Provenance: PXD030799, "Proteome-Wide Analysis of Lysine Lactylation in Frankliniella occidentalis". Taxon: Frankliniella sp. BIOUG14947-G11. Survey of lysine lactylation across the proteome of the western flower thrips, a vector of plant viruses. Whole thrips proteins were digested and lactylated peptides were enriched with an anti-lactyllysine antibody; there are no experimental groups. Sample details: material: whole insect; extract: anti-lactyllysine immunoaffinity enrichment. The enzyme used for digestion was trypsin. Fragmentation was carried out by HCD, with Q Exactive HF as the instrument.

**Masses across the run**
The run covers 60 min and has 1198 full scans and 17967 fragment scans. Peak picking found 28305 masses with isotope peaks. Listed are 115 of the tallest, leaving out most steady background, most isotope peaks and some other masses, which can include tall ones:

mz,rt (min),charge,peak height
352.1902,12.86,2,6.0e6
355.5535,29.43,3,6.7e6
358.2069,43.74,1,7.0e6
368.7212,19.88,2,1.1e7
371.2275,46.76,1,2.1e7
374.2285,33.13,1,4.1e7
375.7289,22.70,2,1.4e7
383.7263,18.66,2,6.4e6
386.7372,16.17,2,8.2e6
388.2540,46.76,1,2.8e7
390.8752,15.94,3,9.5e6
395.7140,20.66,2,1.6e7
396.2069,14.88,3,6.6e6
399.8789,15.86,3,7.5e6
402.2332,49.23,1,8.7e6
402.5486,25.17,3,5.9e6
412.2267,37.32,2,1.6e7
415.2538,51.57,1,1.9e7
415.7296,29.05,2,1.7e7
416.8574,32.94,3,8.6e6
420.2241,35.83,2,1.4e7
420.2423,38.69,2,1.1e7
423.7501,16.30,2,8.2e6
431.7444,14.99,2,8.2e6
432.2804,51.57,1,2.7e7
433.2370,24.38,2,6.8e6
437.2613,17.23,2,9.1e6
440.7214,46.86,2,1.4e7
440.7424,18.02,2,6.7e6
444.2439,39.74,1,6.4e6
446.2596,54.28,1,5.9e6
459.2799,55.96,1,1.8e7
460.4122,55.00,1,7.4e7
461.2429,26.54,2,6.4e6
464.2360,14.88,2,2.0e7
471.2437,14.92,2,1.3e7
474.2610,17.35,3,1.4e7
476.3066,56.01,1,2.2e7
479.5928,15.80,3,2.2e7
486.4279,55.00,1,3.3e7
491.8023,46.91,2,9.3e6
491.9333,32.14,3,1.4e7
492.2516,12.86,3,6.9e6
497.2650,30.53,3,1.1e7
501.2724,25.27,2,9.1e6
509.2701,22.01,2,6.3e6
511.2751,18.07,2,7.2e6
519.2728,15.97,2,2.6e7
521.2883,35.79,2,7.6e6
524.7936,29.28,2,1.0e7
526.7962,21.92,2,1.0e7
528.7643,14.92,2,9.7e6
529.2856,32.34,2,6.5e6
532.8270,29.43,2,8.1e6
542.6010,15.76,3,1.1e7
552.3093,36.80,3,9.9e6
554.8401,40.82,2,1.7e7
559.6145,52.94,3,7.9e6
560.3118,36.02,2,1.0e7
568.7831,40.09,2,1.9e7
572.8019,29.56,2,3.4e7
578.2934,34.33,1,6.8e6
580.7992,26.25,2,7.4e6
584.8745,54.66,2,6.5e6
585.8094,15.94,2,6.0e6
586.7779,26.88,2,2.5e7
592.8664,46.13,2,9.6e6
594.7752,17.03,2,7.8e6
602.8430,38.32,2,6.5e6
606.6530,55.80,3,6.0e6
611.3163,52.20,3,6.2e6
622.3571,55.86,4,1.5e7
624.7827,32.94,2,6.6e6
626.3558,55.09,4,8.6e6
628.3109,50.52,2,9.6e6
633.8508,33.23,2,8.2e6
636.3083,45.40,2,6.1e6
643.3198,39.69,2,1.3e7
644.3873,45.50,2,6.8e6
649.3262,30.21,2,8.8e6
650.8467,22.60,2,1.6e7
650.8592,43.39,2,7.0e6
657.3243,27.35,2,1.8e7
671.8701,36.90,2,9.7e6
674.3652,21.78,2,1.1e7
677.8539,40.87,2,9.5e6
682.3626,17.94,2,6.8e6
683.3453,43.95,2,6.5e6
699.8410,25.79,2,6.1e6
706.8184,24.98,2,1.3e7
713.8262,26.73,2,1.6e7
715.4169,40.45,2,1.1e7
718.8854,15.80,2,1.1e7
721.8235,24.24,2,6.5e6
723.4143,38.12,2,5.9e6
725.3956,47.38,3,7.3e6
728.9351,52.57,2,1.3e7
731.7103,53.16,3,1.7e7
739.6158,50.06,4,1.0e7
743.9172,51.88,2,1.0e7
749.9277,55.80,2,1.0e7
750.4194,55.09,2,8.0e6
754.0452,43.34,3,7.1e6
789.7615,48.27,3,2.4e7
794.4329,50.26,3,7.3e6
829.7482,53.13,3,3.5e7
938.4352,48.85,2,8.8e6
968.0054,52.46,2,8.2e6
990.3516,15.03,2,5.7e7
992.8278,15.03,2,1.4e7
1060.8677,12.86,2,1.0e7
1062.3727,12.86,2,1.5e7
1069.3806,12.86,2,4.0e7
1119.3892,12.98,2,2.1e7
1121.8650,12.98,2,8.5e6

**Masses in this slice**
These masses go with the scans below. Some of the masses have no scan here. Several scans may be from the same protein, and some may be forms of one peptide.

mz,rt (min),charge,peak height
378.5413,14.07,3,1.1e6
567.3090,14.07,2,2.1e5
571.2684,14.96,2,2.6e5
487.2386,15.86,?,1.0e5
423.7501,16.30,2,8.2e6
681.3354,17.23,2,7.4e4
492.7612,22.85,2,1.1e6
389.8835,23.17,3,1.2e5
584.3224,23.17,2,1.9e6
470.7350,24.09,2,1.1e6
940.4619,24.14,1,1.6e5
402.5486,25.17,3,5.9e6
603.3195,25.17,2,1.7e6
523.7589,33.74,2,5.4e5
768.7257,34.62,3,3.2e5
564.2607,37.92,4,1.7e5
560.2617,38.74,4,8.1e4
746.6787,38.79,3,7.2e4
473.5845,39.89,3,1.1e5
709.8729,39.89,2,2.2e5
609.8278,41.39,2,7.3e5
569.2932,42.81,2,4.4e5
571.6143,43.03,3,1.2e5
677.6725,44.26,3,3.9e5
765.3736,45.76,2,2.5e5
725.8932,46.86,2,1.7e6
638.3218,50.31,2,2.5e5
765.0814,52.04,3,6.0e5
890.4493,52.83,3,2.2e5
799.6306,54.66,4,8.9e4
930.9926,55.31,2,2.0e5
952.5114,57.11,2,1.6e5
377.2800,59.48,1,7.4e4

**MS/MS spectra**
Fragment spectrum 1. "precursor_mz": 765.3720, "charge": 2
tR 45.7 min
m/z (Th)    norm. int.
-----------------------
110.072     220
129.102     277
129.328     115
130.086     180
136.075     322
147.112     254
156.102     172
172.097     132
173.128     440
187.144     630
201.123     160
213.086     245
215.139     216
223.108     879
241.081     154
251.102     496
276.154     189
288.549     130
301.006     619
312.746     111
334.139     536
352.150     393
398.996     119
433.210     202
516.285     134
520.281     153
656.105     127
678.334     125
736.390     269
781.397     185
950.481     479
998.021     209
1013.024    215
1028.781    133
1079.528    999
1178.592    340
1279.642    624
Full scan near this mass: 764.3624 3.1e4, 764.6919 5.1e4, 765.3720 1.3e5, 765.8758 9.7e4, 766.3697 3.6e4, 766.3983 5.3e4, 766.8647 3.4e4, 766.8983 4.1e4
Marked peaks: 147.112 is y1, 276.154 is y2, 736.390 is y5, 950.481 is y7, 1079.528 is y8, 1178.592 is y9, 1279.642 is y10, 251.102 is b2, 352.150 is b3, 129.102 is y1-H2O, 130.086 is y1-NH3, 334.139 is b3-H2O, 433.210 is b4-H2O, 223.108 is a2, 173.128 is TV-CO internal, 201.123 is TV internal, 136.075 is imm Y
Proposed peptide: SYTVEDVK(+72.02)M(+15.99)IEK - 0.90
Protein: Allergen Cr-PI-like (LOC113214392, A0A6J1TCU3, Frankliniella occidentalis)

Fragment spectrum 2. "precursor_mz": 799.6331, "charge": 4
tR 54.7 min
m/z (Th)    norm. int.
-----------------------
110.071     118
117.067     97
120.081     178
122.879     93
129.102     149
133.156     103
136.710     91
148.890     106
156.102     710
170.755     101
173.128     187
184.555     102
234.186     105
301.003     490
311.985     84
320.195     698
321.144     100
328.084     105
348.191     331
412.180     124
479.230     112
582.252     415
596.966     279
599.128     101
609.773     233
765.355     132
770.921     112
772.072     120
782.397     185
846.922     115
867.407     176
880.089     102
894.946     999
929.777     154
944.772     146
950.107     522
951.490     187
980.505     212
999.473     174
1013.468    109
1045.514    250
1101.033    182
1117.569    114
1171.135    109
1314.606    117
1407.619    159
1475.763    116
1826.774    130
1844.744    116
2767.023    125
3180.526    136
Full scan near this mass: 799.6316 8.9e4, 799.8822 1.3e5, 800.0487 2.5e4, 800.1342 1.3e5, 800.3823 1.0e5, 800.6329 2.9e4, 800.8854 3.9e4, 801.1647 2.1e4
Marked peaks: 867.407 is y7, 980.505 is y8, 1117.569 is y9, 782.397 is y13^2+, 894.946 is y15^2+, 596.966 is y15^3+, 951.490 is y16^2+, 1045.514 is y18^2+, 950.107 is y24^3+, 348.191 is b2, 479.230 is b3, 582.252 is b9^2+, 1407.619 is b11, 129.102 is y1-H2O, 1101.033 is y19-NH3^2+, 173.128 is a1, 320.195 is a2, 412.180 is PQGE internal, 110.071 is imm H, 120.081 is imm F
Proposed peptide: K(+72.02)FMSM(+15.99)HQQGMLPQGEIFHLYNDSQLK - 0.40
Protein: Allergen Cr-PI-like (LOC113214392, A0A6J1TCU3, Frankliniella occidentalis), if the peptide is right

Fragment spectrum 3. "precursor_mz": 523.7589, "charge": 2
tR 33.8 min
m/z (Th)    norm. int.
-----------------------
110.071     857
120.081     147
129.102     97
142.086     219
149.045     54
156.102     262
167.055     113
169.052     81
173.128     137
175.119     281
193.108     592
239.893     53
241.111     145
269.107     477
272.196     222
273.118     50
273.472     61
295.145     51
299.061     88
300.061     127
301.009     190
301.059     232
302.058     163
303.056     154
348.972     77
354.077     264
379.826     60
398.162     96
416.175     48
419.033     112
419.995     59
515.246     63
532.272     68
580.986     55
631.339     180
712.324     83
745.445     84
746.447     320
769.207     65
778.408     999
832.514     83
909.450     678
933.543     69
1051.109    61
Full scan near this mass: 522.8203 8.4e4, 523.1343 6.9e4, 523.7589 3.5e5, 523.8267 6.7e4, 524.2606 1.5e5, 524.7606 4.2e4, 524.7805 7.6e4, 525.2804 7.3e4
Marked peaks: 175.119 is y1, 532.272 is y4, 631.339 is y5, 778.408 is y6, 909.450 is y7, 269.107 is b2, 416.175 is b3, 515.246 is b4, 273.118 is y2-NH3, 398.162 is b3-H2O, 241.111 is a2, 110.071 is imm H, 120.081 is imm F
Proposed peptide: HMFVELDR - 0.99
Protein: Allergen Cr-PI-like (LOC113214392, A0A6J1TCU3, Frankliniella occidentalis)

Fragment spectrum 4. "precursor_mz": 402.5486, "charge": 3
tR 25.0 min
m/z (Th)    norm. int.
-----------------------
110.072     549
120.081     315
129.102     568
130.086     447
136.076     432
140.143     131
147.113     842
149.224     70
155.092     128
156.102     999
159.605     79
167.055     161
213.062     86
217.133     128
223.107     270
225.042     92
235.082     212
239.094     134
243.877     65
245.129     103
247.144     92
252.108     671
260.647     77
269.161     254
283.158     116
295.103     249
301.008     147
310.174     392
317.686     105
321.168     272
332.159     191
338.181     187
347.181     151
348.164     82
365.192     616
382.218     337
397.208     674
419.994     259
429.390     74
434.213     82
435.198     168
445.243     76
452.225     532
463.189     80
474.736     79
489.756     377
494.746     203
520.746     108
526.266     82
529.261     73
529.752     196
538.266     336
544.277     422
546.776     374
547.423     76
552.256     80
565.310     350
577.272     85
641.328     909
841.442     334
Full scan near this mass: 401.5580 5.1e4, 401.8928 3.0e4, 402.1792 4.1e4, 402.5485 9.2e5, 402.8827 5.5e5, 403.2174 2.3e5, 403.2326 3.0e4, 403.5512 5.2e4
Marked peaks: 147.113 is y1, 310.174 is y2, 397.208 is y3, 544.277 is y4, 641.328 is y5, 321.168 is y5^2+, 841.442 is y6, 489.756 is y7^2+, 546.776 is y8^2+, 365.192 is b3, 565.310 is b4, 283.158 is b4^2+, 129.102 is y1-H2O, 130.086 is y1-NH3, 526.266 is y4-H2O, 538.266 is y8-NH3^2+, 347.181 is b3-H2O, 348.164 is b3-NH3, 217.133 is PF-CO internal, 245.129 is PF internal, 252.108 is NH internal, 332.159 is PFS internal, 338.181 is HK(+72.02) internal, 445.243 is K(+72.02)PF internal, 452.225 is NHK(+72.02) internal, 110.072 is imm H, 120.081 is imm F, 136.076 is imm Y
Proposed peptide: LNHK(+72.02)PFSYK - 0.90
Protein: Allergen Cr-PI-like (LOC113214392, A0A6J1TCU3, Frankliniella occidentalis)

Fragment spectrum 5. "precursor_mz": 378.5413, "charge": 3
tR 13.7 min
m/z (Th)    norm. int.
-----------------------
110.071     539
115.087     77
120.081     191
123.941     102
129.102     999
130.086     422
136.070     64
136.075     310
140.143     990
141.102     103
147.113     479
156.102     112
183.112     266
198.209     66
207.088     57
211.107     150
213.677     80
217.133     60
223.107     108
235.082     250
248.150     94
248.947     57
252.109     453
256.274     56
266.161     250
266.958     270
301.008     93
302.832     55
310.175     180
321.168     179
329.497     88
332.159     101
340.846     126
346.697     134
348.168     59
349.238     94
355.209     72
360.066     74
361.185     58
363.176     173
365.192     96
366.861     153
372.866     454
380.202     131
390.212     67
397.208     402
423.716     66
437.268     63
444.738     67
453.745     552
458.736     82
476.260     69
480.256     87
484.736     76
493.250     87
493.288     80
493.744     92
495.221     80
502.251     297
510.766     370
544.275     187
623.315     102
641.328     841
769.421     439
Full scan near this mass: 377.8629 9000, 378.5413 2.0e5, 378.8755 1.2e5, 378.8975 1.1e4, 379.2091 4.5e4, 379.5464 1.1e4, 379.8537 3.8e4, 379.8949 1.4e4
Relative to scan 4, this peptide measures about 72.02 Da lighter. Shared peaks include that scan's b3, y1, y2, y3, y4, y5 and y5^2+. Shifted by that mass, divided by the ion's charge: that scan's b4 to 493.288, y6 to 769.421, y7^2+ to 453.745, y8^2+ to 510.766.
Marked peaks: 147.113 is y1, 310.175 is y2, 397.208 is y3, 544.275 is y4, 641.328 is y5, 321.168 is y5^2+, 769.421 is y6, 453.745 is y7^2+, 302.832 is y7^3+, 510.766 is y8^2+, 340.846 is y8^3+, 365.192 is b3, 493.288 is b4, 129.102 is y1-H2O, 130.086 is y1-NH3, 623.315 is y5-H2O, 444.738 is y7-H2O^2+, 502.251 is y8-NH3^2+, 211.107 is b2-NH3, 348.168 is b3-NH3, 476.260 is b4-NH3, 372.866 is prec-NH3^3+, 252.109 is NH internal, 266.161 is HK internal, 332.159 is PFS internal, 380.202 is NHK internal, 495.221 is PFSY internal, 110.071 is imm H, 120.081 is imm F, 136.075 is imm Y
Proposed peptide: LNHKPFSYK - 0.99
Protein: Allergen Cr-PI-like (LOC113214392, A0A6J1TCU3, Frankliniella occidentalis)

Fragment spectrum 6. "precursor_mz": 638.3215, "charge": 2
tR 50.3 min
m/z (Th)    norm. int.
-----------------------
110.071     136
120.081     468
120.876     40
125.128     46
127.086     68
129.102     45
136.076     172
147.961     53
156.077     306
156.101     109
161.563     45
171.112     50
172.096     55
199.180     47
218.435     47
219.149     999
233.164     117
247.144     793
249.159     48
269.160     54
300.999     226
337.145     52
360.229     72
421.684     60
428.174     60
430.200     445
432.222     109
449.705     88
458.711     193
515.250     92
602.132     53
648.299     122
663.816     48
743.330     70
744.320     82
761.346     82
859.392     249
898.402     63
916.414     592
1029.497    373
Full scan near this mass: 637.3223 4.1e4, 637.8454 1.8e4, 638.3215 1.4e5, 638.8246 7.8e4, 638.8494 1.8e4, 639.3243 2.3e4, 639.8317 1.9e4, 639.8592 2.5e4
Marked peaks: 156.077 is y1, 269.160 is y2, 432.222 is y3, 648.299 is y5, 859.392 is y7, 430.200 is y7^2+, 916.414 is y8, 458.711 is y8^2+, 1029.497 is y9, 515.250 is y9^2+, 247.144 is b2, 360.229 is b3, 421.684 is y7-NH3^2+, 898.402 is y8-H2O, 449.705 is y8-H2O^2+, 219.149 is a2, 171.112 is LG internal, 428.174 is PNTD internal, 110.071 is imm H, 120.081 is imm F, 136.076 is imm Y
Proposed peptide: VFLGPNTDYIH - 0.99
Protein: Allergen Cr-PI-like (LOC113214392, A0A6J1TCU3, Frankliniella occidentalis)

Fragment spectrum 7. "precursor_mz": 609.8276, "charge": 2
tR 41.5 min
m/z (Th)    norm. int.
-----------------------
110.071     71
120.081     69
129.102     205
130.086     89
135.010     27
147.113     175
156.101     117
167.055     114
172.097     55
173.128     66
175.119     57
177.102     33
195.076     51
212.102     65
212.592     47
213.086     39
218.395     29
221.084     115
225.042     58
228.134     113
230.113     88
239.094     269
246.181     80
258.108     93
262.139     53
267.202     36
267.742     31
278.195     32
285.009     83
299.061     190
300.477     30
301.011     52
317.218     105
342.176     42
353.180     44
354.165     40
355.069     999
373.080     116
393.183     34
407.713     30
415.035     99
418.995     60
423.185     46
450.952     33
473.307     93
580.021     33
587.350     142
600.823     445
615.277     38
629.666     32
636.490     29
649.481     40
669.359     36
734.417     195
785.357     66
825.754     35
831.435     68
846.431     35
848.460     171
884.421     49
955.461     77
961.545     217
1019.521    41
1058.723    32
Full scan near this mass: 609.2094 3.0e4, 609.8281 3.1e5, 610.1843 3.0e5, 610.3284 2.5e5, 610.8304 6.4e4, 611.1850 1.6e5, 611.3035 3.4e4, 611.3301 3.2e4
Marked peaks: 147.113 is y1, 246.181 is y2, 317.218 is y3, 473.307 is y5, 587.350 is y6, 734.417 is y7, 848.460 is y8, 961.545 is y9, 258.108 is b2, 129.102 is y1-H2O, 130.086 is y1-NH3, 831.435 is y8-NH3, 353.180 is b3-H2O, 354.165 is b3-NH3, 615.277 is b5-NH3, 785.357 is b7-H2O, 884.421 is b8-H2O, 955.461 is b9-H2O, 230.113 is a2, 600.823 is prec-H2O^2+, 228.134 is GVA internal, 342.176 is NGVA internal, 120.081 is imm F
Proposed peptide: QELNFNGVAVK - 0.99
Protein: Allergen Cr-PI-like (LOC113214392, A0A6J1TCU3, Frankliniella occidentalis)

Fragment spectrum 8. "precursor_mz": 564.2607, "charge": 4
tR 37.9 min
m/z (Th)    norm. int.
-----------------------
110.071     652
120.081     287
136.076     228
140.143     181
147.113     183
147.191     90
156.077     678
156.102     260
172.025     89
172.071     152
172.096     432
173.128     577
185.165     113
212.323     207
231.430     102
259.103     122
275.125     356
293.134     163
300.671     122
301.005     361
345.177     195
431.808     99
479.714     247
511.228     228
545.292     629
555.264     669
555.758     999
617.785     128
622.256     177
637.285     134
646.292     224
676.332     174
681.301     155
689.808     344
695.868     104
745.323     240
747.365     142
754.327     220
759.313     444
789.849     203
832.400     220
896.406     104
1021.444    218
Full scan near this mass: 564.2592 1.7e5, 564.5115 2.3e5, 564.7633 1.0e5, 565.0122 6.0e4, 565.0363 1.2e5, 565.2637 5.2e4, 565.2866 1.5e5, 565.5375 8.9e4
Marked peaks: 156.077 is y1, 293.134 is y2, 622.256 is y5, 759.313 is y6, 1021.444 is y8, 511.228 is y8^2+, 617.785 is y10^2+, 646.292 is y11^2+, 689.808 is y12^2+, 754.327 is y13^2+, 789.849 is y14^2+, 676.332 is b5, 747.365 is b6, 275.125 is y2-H2O, 637.285 is y11-H2O^2+, 681.301 is y12-NH3^2+, 745.323 is y13-H2O^2+, 173.128 is a2, 172.071 is GN internal, 259.103 is SGN internal, 110.071 is imm H, 136.076 is imm Y
Proposed peptide: SLQK(+72.02)M(+15.99)AESGNVYVHDVDHH - 0.90
Protein: Allergen Cr-PI-like (LOC113214392, A0A6J1TCU3, Frankliniella occidentalis)

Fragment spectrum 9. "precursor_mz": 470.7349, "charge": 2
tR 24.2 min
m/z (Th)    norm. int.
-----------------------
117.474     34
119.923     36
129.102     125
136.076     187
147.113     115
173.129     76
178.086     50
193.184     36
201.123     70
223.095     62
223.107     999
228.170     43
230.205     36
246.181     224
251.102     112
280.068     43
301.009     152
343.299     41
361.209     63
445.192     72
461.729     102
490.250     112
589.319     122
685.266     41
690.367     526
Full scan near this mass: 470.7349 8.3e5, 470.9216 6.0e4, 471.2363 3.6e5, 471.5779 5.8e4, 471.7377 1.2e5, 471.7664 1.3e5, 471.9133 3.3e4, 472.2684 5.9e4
Against scan 1, the neutral mass is about 589.27 Da lighter. Recurring here: that scan's b2 and y1. Shifted by that mass: scan 1's y7 to 361.209 (y3 here), y8 to 490.250 (y4 here), y9 to 589.319 (y5 here), y10 to 690.367 (y6 here).
Marked peaks: 147.113 is y1, 246.181 is y2, 361.209 is y3, 490.250 is y4, 589.319 is y5, 690.367 is y6, 251.102 is b2, 129.102 is y1-H2O, 228.170 is y2-H2O, 223.107 is a2, 461.729 is prec-H2O^2+, 173.129 is TV-CO internal, 201.123 is TV internal, 445.192 is TVED internal, 136.076 is imm Y
Proposed peptide: SYTVEDVK - 0.99
Protein: Allergen Cr-PI-like (LOC113214392, A0A6J1TCU3, Frankliniella occidentalis)

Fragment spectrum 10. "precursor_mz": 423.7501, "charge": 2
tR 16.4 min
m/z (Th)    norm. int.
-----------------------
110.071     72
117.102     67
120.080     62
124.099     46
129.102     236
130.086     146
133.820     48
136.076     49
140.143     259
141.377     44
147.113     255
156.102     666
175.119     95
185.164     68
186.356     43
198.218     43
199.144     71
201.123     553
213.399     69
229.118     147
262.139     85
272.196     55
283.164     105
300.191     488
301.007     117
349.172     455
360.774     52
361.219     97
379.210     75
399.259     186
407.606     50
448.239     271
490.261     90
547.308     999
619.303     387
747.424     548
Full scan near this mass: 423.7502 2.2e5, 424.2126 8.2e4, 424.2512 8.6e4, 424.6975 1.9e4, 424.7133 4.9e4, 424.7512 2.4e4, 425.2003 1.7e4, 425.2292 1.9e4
Marked peaks: 147.113 is y1, 262.139 is y2, 349.172 is y3, 448.239 is y4, 547.308 is y5, 747.424 is y6, 300.191 is b2, 399.259 is b3, 129.102 is y1-H2O, 130.086 is y1-NH3, 283.164 is b2-NH3, 272.196 is a2, 199.144 is VV internal
Proposed peptide: VK(+72.02)VVSDK - 0.90
Protein: Allergen Cr-PI-like (LOC113214392, A0A6J1TCU3, Frankliniella occidentalis)

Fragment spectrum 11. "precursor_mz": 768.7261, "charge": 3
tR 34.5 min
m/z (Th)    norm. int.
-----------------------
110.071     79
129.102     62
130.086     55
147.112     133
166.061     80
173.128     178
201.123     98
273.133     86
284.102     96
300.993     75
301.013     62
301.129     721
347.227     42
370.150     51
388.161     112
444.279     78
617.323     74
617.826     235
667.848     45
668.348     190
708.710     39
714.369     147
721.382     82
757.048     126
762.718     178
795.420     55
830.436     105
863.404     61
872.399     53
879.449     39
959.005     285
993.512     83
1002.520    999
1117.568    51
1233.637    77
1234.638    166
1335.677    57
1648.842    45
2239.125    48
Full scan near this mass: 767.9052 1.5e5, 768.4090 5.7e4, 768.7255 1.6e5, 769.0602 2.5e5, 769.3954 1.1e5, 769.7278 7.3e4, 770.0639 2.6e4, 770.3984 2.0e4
Marked peaks: 147.112 is y1, 347.227 is y3, 1117.568 is y10, 721.382 is y13^2+, 830.436 is y15^2+, 959.005 is y17^2+, 1002.520 is y18^2+, 714.369 is y19^3+, 301.129 is b2, 388.161 is b3, 863.404 is b7, 872.399 is b15^2+, 129.102 is y1-H2O, 130.086 is y1-NH3, 993.512 is y18-H2O^2+, 370.150 is b3-H2O, 273.133 is a2, 762.718 is prec-H2O^3+, 173.128 is SL-CO internal, 201.123 is SL internal, 110.071 is imm H
Proposed peptide: YHSGK(+72.02)AFPARPENSELTSLK - 0.40
Protein: Allergen Cr-PI-like (LOC113214392, A0A6J1TCU3, Frankliniella occidentalis), if the peptide is right

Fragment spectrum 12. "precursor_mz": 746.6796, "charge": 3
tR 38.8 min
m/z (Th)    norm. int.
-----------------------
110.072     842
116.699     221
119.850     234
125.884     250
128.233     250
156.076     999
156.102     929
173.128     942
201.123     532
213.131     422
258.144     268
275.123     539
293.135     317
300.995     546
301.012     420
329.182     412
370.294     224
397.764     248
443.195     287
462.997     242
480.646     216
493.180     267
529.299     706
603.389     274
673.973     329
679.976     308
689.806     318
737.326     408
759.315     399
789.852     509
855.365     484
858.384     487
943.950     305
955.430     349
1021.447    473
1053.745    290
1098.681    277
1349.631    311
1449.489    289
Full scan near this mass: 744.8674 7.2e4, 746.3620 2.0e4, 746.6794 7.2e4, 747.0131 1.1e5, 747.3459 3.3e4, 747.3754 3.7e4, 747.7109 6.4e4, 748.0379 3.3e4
Relative to scan 8, the neutral mass is about 16.00 Da lighter. Shared peaks include scan 8's y1, y2, y6, y8, y12^2+ and y14^2+.
Marked peaks: 156.076 is y1, 293.135 is y2, 759.315 is y6, 858.384 is y7, 1021.447 is y8, 689.806 is y12^2+, 789.852 is y14^2+, 855.365 is y15^2+, 955.430 is y16^2+, 679.976 is y17^3+, 201.123 is b2, 329.182 is b3, 529.299 is b4, 275.123 is y2-H2O, 173.128 is a2, 110.072 is imm H
Proposed peptide: SLQK(+72.02)MAESGNVYVHDVDHH - 0.90
Protein: Allergen Cr-PI-like (LOC113214392, A0A6J1TCU3, Frankliniella occidentalis)

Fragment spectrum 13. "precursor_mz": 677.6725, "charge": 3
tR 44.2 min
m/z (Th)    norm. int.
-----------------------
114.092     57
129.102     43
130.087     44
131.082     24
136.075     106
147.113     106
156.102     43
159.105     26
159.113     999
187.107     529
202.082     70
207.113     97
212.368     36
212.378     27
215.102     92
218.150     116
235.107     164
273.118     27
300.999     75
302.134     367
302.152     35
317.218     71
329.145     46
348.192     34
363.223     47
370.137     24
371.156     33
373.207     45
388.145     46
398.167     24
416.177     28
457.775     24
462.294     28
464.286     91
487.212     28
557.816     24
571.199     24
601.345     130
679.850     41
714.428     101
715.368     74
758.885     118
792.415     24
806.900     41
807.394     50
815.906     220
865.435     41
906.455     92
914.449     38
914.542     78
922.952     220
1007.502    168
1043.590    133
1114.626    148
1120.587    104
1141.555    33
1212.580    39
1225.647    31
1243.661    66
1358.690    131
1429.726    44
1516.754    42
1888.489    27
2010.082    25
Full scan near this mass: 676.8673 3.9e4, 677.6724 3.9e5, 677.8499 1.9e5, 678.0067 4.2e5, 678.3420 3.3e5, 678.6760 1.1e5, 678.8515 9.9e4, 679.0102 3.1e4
Marked peaks: 147.113 is y1, 218.150 is y2, 317.218 is y3, 159.113 is y3^2+, 464.286 is y4, 601.345 is y5, 714.428 is y6, 914.542 is y7, 457.775 is y7^2+, 1043.590 is y8, 1114.626 is y9, 557.816 is y9^2+, 1243.661 is y10, 1358.690 is y11, 679.850 is y11^2+, 1429.726 is y12, 715.368 is y12^2+, 1516.754 is y13, 758.885 is y13^2+, 815.906 is y14^2+, 865.435 is y15^2+, 922.952 is y16^2+, 187.107 is b2, 302.134 is b3, 129.102 is y1-H2O, 130.087 is y1-NH3, 1225.647 is y10-H2O, 806.900 is y14-H2O^2+, 807.394 is y14-NH3^2+, 914.449 is y16-NH3^2+, 202.082 is NS internal, 215.102 is VD internal, 273.118 is NSA internal, 329.145 is DVN internal, 388.145 is NSAD internal, 416.177 is DVNS internal
Proposed peptide: SVDVNSADEAEK(+72.02)IHFVAK - 0.90
Protein: Allergen Cr-PI-like (LOC113214392, A0A6J1TCU3, Frankliniella occidentalis)

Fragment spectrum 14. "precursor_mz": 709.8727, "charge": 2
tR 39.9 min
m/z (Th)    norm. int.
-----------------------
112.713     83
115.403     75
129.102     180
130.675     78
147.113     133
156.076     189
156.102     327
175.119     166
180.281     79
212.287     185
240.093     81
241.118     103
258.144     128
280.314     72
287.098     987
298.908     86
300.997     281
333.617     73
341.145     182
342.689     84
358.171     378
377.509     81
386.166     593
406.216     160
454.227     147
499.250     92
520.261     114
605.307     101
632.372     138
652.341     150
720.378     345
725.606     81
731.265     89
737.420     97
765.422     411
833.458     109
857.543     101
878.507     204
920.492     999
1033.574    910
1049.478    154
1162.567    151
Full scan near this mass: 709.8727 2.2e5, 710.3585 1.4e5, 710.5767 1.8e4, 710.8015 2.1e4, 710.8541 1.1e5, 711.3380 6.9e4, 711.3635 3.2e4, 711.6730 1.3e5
Marked peaks: 156.076 is y1, 406.216 is y3, 520.261 is y4, 720.378 is y5, 833.458 is y6, 920.492 is y7, 1033.574 is y8, 287.098 is b3, 386.166 is b4, 499.250 is b5, 358.171 is a4
Proposed peptide: DGNVISIK(+72.02)NHIH - 0.90
Protein: Allergen Cr-PI-like (LOC113214392, A0A6J1TCU3, Frankliniella occidentalis)

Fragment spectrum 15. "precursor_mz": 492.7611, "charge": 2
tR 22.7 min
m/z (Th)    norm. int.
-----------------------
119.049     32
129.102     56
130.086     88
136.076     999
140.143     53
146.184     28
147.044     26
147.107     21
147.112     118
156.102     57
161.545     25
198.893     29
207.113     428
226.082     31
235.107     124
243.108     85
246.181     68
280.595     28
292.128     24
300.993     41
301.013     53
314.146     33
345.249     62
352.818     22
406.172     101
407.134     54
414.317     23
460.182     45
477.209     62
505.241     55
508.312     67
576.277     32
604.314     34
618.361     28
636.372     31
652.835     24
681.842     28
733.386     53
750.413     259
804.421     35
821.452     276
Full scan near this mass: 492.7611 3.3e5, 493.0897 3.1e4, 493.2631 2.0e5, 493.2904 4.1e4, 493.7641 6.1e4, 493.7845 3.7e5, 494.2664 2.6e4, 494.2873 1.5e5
Marked peaks: 147.112 is y1, 246.181 is y2, 345.249 is y3, 508.312 is y4, 636.372 is y5, 750.413 is y6, 821.452 is y7, 235.107 is b2, 477.209 is b4, 129.102 is y1-H2O, 130.086 is y1-NH3, 733.386 is y6-NH3, 804.421 is y7-NH3, 460.182 is b4-NH3, 207.113 is a2, 243.108 is NQ internal, 292.128 is QY internal, 314.146 is ANQ internal, 406.172 is NQY internal, 505.241 is NQYV internal, 136.076 is imm Y
Proposed peptide: YANQYVVK - 0.99
Protein: Allergen Cr-PI-like (LOC113214392, A0A6J1TCU3, Frankliniella occidentalis)

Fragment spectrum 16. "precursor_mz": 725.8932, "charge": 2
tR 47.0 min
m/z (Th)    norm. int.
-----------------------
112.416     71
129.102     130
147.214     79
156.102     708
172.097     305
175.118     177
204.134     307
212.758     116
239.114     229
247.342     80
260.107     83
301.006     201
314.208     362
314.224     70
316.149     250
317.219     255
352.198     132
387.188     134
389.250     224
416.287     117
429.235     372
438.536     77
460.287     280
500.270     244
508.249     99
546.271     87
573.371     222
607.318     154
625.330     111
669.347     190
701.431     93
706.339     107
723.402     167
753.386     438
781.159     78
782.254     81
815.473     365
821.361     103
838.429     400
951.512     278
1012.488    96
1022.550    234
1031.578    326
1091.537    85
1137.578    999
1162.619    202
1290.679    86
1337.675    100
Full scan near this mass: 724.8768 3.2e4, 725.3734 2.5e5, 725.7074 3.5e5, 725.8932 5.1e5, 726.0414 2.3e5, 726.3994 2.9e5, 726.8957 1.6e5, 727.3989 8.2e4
Marked peaks: 204.134 is y2, 317.219 is y3, 416.287 is y4, 723.402 is y7, 838.429 is y8, 951.512 is y9, 1022.550 is y10, 1137.578 is y11, 669.347 is y12^2+, 314.208 is b2, 429.235 is b3, 500.270 is b4, 129.102 is y1-H2O, 316.149 is IDS internal, 387.188 is K(+72.02)DA internal
Proposed peptide: IK(+72.02)DAIDSGYVIGK - 0.90
Protein: Allergen Cr-PI-like (LOC113214392, A0A6J1TCU3, Frankliniella occidentalis)

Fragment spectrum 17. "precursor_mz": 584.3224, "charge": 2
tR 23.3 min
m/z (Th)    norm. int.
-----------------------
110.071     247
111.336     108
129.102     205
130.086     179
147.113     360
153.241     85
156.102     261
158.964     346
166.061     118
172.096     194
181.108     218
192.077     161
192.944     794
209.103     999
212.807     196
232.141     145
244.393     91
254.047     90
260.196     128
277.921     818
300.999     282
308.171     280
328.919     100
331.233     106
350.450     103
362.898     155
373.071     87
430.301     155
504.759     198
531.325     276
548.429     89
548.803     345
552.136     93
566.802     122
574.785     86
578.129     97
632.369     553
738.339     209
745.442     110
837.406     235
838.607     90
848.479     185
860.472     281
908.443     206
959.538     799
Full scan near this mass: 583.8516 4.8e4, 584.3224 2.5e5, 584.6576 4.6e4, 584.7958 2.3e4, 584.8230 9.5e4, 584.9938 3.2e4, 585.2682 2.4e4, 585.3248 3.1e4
Marked peaks: 147.113 is y1, 260.196 is y2, 331.233 is y3, 430.301 is y4, 745.442 is y6, 860.472 is y7, 959.538 is y8, 548.803 is y9^2+, 209.103 is b2, 308.171 is b3, 738.339 is b6, 837.406 is b7, 908.443 is b8, 129.102 is y1-H2O, 130.086 is y1-NH3, 181.108 is a2, 110.071 is imm H
Proposed peptide: AHVDK(+72.02)DVAIK - 0.90
Protein: Allergen Cr-PI-like (LOC113214392, A0A6J1TCU3, Frankliniella occidentalis)

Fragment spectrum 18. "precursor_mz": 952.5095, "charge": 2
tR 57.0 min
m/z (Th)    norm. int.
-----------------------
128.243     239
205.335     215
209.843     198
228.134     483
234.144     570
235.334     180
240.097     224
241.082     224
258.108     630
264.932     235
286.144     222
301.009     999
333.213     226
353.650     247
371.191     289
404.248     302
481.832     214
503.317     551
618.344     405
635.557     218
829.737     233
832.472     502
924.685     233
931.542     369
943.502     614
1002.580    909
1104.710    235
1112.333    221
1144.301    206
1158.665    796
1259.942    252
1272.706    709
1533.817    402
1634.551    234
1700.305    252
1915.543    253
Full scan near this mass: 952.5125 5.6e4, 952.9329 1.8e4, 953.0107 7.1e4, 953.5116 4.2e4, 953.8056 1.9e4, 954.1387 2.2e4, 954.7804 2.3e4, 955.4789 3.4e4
Relative to scan 7, the neutral mass is about 685.36 Da heavier. The peaks in common include scan 7's b2. Moved by the same mass: scan 7's y1 to 832.472 (y7 here), y2 to 931.542 (y8 here), y3 to 1002.580 (y9 here), y5 to 1158.665 (y11 here), y6 to 1272.706 (y12 here).
Marked peaks: 234.144 is y2, 333.213 is y3, 404.248 is y4, 503.317 is y5, 618.344 is y6, 832.472 is y7, 931.542 is y8, 1002.580 is y9, 1158.665 is y11, 1272.706 is y12, 1533.817 is y14, 258.108 is b2, 371.191 is b3, 240.097 is b2-H2O, 241.082 is b2-NH3, 943.502 is prec-H2O^2+, 228.134 is LN internal
Proposed peptide: QELNFNGVAVK(+86.04)DVAVSK - 0.90
Protein: Allergen Cr-PI-like (LOC113214392, A0A6J1TCU3, Frankliniella occidentalis)

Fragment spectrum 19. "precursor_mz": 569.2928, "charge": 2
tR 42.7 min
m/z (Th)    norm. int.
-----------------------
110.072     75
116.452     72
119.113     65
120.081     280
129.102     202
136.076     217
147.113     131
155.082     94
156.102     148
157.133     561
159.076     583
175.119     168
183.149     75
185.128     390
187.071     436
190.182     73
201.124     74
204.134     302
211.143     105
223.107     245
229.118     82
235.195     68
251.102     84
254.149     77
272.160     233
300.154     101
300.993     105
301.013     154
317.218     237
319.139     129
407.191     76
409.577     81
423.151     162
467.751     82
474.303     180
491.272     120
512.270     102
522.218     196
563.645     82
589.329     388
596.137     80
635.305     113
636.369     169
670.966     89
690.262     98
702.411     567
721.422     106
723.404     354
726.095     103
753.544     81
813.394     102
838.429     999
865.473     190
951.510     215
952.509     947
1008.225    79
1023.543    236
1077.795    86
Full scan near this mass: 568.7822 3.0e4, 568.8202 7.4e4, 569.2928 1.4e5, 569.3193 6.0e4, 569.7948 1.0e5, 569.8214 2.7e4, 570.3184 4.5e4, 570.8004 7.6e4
Compared with scan 16, this peptide measures about 313.20 Da lighter. The peaks in common include scan 16's y2, y3, y7, y8 and y9. Moved by the same mass: that scan's b4 to 187.071 (b2 here).
Marked peaks: 147.113 is y1, 204.134 is y2, 317.218 is y3, 636.369 is y6, 723.404 is y7, 838.429 is y8, 951.510 is y9, 187.071 is b2, 300.154 is b3, 129.102 is y1-H2O, 467.751 is y9-NH3^2+, 159.076 is a2, 272.160 is a3, 407.191 is SGYV internal, 423.151 is DSGY internal, 136.076 is imm Y
Proposed peptide: DAIDSGYVIGK - 0.99
Protein: Allergen Cr-PI-like (LOC113214392, A0A6J1TCU3, Frankliniella occidentalis)

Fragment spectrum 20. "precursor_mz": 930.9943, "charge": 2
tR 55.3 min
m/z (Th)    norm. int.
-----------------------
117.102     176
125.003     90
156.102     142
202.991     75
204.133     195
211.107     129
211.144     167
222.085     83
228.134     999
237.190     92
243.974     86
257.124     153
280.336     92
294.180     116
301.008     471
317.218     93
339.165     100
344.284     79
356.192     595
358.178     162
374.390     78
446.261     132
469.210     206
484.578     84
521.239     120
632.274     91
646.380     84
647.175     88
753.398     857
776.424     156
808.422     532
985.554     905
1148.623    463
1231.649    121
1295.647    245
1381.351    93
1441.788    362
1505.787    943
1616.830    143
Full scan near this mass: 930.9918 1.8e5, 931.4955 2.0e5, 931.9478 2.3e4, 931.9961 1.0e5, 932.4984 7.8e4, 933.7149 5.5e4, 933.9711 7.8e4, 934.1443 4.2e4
Marked peaks: 204.133 is y2, 317.218 is y3, 446.261 is y4, 646.380 is y5, 985.554 is y8, 1148.623 is y9, 1295.647 is y10, 1505.787 is y12, 753.398 is y12^2+, 228.134 is b2, 356.192 is b3, 1231.649 is y10-CH4SO, 1441.788 is y12-CH4SO, 1616.830 is y13-NH3, 808.422 is y13-H2O^2+, 211.107 is b2-NH3, 339.165 is b3-NH3, 211.144 is PL internal, 257.124 is QQ internal, 358.178 is PLM(+15.99) internal, 521.239 is PLM(+15.99)Y internal
Proposed peptide: VQQPLM(+15.99)YPELK(+72.02)ELGK - 0.90
Protein: Allergen Cr-PI-like (LOC113214392, A0A6J1TCU3, Frankliniella occidentalis)

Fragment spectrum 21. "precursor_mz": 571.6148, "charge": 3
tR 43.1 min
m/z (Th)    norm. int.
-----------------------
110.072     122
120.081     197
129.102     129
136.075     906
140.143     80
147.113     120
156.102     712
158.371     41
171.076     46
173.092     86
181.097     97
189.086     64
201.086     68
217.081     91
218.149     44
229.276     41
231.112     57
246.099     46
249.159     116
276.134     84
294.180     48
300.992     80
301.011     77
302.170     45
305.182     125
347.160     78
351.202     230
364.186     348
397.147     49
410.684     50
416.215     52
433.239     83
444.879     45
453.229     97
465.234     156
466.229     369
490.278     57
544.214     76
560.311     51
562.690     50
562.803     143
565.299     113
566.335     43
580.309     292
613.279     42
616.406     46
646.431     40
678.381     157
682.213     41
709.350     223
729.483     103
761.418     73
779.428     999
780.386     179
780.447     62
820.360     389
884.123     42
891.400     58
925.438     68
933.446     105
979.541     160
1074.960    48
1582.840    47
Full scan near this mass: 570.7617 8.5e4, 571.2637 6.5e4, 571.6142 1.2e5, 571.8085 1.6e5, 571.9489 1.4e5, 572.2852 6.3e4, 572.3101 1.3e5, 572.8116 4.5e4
Marked peaks: 147.113 is y1, 218.149 is y2, 305.182 is y3, 433.239 is y4, 580.309 is y5, 709.350 is y6, 780.386 is y7, 820.360 is b7, 410.684 is b7^2+, 933.446 is b8, 129.102 is y1-H2O, 416.215 is y4-NH3, 249.159 is a2, 397.147 is HGSD internal, 110.072 is imm H, 120.081 is imm F, 136.075 is imm Y
Proposed peptide: LYFHGSDIAEFQSAK - 0.99
Protein: Allergen Cr-PI-like (LOC113214392, A0A6J1TCU3, Frankliniella occidentalis)

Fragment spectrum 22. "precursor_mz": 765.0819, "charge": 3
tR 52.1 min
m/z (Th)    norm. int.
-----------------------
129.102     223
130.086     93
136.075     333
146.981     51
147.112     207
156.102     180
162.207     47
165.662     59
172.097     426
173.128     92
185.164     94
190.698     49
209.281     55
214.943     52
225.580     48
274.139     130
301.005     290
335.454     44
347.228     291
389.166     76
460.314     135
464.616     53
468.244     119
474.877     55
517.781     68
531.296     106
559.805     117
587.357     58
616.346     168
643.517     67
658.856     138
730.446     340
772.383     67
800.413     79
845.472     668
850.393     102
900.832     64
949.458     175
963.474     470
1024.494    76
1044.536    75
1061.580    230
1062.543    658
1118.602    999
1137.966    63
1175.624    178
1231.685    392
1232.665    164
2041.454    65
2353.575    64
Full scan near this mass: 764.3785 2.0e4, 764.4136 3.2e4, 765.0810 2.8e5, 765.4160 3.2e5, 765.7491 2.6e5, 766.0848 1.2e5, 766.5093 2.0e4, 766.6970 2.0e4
Marked peaks: 147.112 is y1, 347.228 is y3, 460.314 is y4, 730.446 is y7, 845.472 is y8, 800.413 is b8, 963.474 is b9, 1062.543 is b10, 1175.624 is b11, 129.102 is y1-H2O, 130.086 is y1-NH3, 1044.536 is b10-H2O, 136.075 is imm Y
Proposed peptide: IKDAIDSGYVIGK(+86.04)DGNVISIK at M+2 - 0.90
Protein: Allergen Cr-PI-like (LOC113214392, A0A6J1TCU3, Frankliniella occidentalis)

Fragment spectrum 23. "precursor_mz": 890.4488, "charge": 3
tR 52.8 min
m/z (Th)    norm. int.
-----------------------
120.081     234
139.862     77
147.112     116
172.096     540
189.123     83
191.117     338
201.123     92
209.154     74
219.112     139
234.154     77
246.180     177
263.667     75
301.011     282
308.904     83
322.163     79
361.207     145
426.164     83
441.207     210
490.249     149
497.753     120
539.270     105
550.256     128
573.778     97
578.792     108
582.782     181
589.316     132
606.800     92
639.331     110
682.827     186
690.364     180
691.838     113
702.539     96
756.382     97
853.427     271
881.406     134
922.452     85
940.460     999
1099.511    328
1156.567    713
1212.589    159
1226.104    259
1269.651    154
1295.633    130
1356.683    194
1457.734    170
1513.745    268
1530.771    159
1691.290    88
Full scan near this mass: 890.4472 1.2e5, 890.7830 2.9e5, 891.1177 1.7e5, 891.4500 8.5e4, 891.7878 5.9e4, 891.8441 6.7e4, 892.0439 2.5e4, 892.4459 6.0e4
Marked peaks: 147.112 is y1, 246.180 is y2, 361.207 is y3, 490.249 is y4, 589.316 is y5, 690.364 is y6, 853.427 is y7, 940.460 is y8, 219.112 is b2, 1099.511 is b10, 550.256 is b10^2+, 1212.589 is b11, 606.800 is b11^2+, 1513.745 is b14, 922.452 is y8-H2O, 1295.633 is b12-H2O, 691.838 is b13-H2O^2+, 191.117 is a2, 201.123 is SL internal, 120.081 is imm F
Proposed peptide: AFPARPENSELTSLK(+86.04)SYTVEDVK at M+2 - 0.90
Protein: Allergen Cr-PI-like (LOC113214392, A0A6J1TCU3, Frankliniella occidentalis)

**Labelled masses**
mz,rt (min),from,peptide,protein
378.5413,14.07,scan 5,LNHKPFSYK,Allergen Cr-PI-like (A0A6J1TCU3)
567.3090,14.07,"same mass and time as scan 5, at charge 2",LNHKPFSYK,Allergen Cr-PI-like (A0A6J1TCU3)
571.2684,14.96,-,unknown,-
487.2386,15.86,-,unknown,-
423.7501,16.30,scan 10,VK(+72.02)VVSDK,Allergen Cr-PI-like (A0A6J1TCU3)
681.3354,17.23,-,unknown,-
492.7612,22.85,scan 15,YANQYVVK,Allergen Cr-PI-like (A0A6J1TCU3)
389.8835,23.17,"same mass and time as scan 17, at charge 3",AHVDK(+72.02)DVAIK,Allergen Cr-PI-like (A0A6J1TCU3)
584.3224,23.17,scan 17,AHVDK(+72.02)DVAIK,Allergen Cr-PI-like (A0A6J1TCU3)
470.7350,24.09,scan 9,SYTVEDVK,Allergen Cr-PI-like (A0A6J1TCU3)
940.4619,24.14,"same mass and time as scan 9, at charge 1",SYTVEDVK,Allergen Cr-PI-like (A0A6J1TCU3)
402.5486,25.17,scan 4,LNHK(+72.02)PFSYK,Allergen Cr-PI-like (A0A6J1TCU3)
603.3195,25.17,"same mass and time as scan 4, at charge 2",LNHK(+72.02)PFSYK,Allergen Cr-PI-like (A0A6J1TCU3)
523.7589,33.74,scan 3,HMFVELDR,Allergen Cr-PI-like (A0A6J1TCU3)
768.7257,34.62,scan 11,YHSGK(+72.02)AFPARPENSELTSLK (only a guess),"Allergen Cr-PI-like (A0A6J1TCU3), if the peptide is right"
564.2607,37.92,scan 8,SLQK(+72.02)M(+15.99)AESGNVYVHDVDHH,Allergen Cr-PI-like (A0A6J1TCU3)
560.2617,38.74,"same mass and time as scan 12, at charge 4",SLQK(+72.02)MAESGNVYVHDVDHH,Allergen Cr-PI-like (A0A6J1TCU3)
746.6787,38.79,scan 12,SLQK(+72.02)MAESGNVYVHDVDHH,Allergen Cr-PI-like (A0A6J1TCU3)
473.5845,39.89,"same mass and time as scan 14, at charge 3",DGNVISIK(+72.02)NHIH,Allergen Cr-PI-like (A0A6J1TCU3)
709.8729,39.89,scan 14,DGNVISIK(+72.02)NHIH,Allergen Cr-PI-like (A0A6J1TCU3)
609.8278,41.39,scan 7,QELNFNGVAVK,Allergen Cr-PI-like (A0A6J1TCU3)
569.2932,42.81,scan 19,DAIDSGYVIGK,Allergen Cr-PI-like (A0A6J1TCU3)
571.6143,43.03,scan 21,LYFHGSDIAEFQSAK,Allergen Cr-PI-like (A0A6J1TCU3)
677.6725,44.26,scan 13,SVDVNSADEAEK(+72.02)IHFVAK,Allergen Cr-PI-like (A0A6J1TCU3)
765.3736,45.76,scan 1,SYTVEDVK(+72.02)M(+15.99)IEK,Allergen Cr-PI-like (A0A6J1TCU3)
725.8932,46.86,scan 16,IK(+72.02)DAIDSGYVIGK,Allergen Cr-PI-like (A0A6J1TCU3)
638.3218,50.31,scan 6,VFLGPNTDYIH,Allergen Cr-PI-like (A0A6J1TCU3)
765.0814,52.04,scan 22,IKDAIDSGYVIGK(+86.04)DGNVISIK at M+2,Allergen Cr-PI-like (A0A6J1TCU3)
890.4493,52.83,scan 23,AFPARPENSELTSLK(+86.04)SYTVEDVK at M+2,Allergen Cr-PI-like (A0A6J1TCU3)
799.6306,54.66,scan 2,K(+72.02)FMSM(+15.99)HQQGMLPQGEIFHLYNDSQLK (only a guess),"Allergen Cr-PI-like (A0A6J1TCU3), if the peptide is right"
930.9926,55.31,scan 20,VQQPLM(+15.99)YPELK(+72.02)ELGK,Allergen Cr-PI-like (A0A6J1TCU3)
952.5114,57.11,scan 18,QELNFNGVAVK(+86.04)DVAVSK,Allergen Cr-PI-like (A0A6J1TCU3)
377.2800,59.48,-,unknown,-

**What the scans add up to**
- Scans 1, 3, 4, 5, 6, 7, 8, 9, 10, 12, 13, 14, 15, 16, 17, 18, 19, 20, 21, 22 and 23: 19 peptides of Allergen Cr-PI-like (LOC113214392, A0A6J1TCU3, Frankliniella occidentalis). These scans cover residues 32-41, 52-66, 77-84, 173-187, 301-327, 329-353, 438-454, 469-486, 490-505, 513-523, 548-555 and 586-604 of its 747 residues. Scans 2 and 11 may belong here too.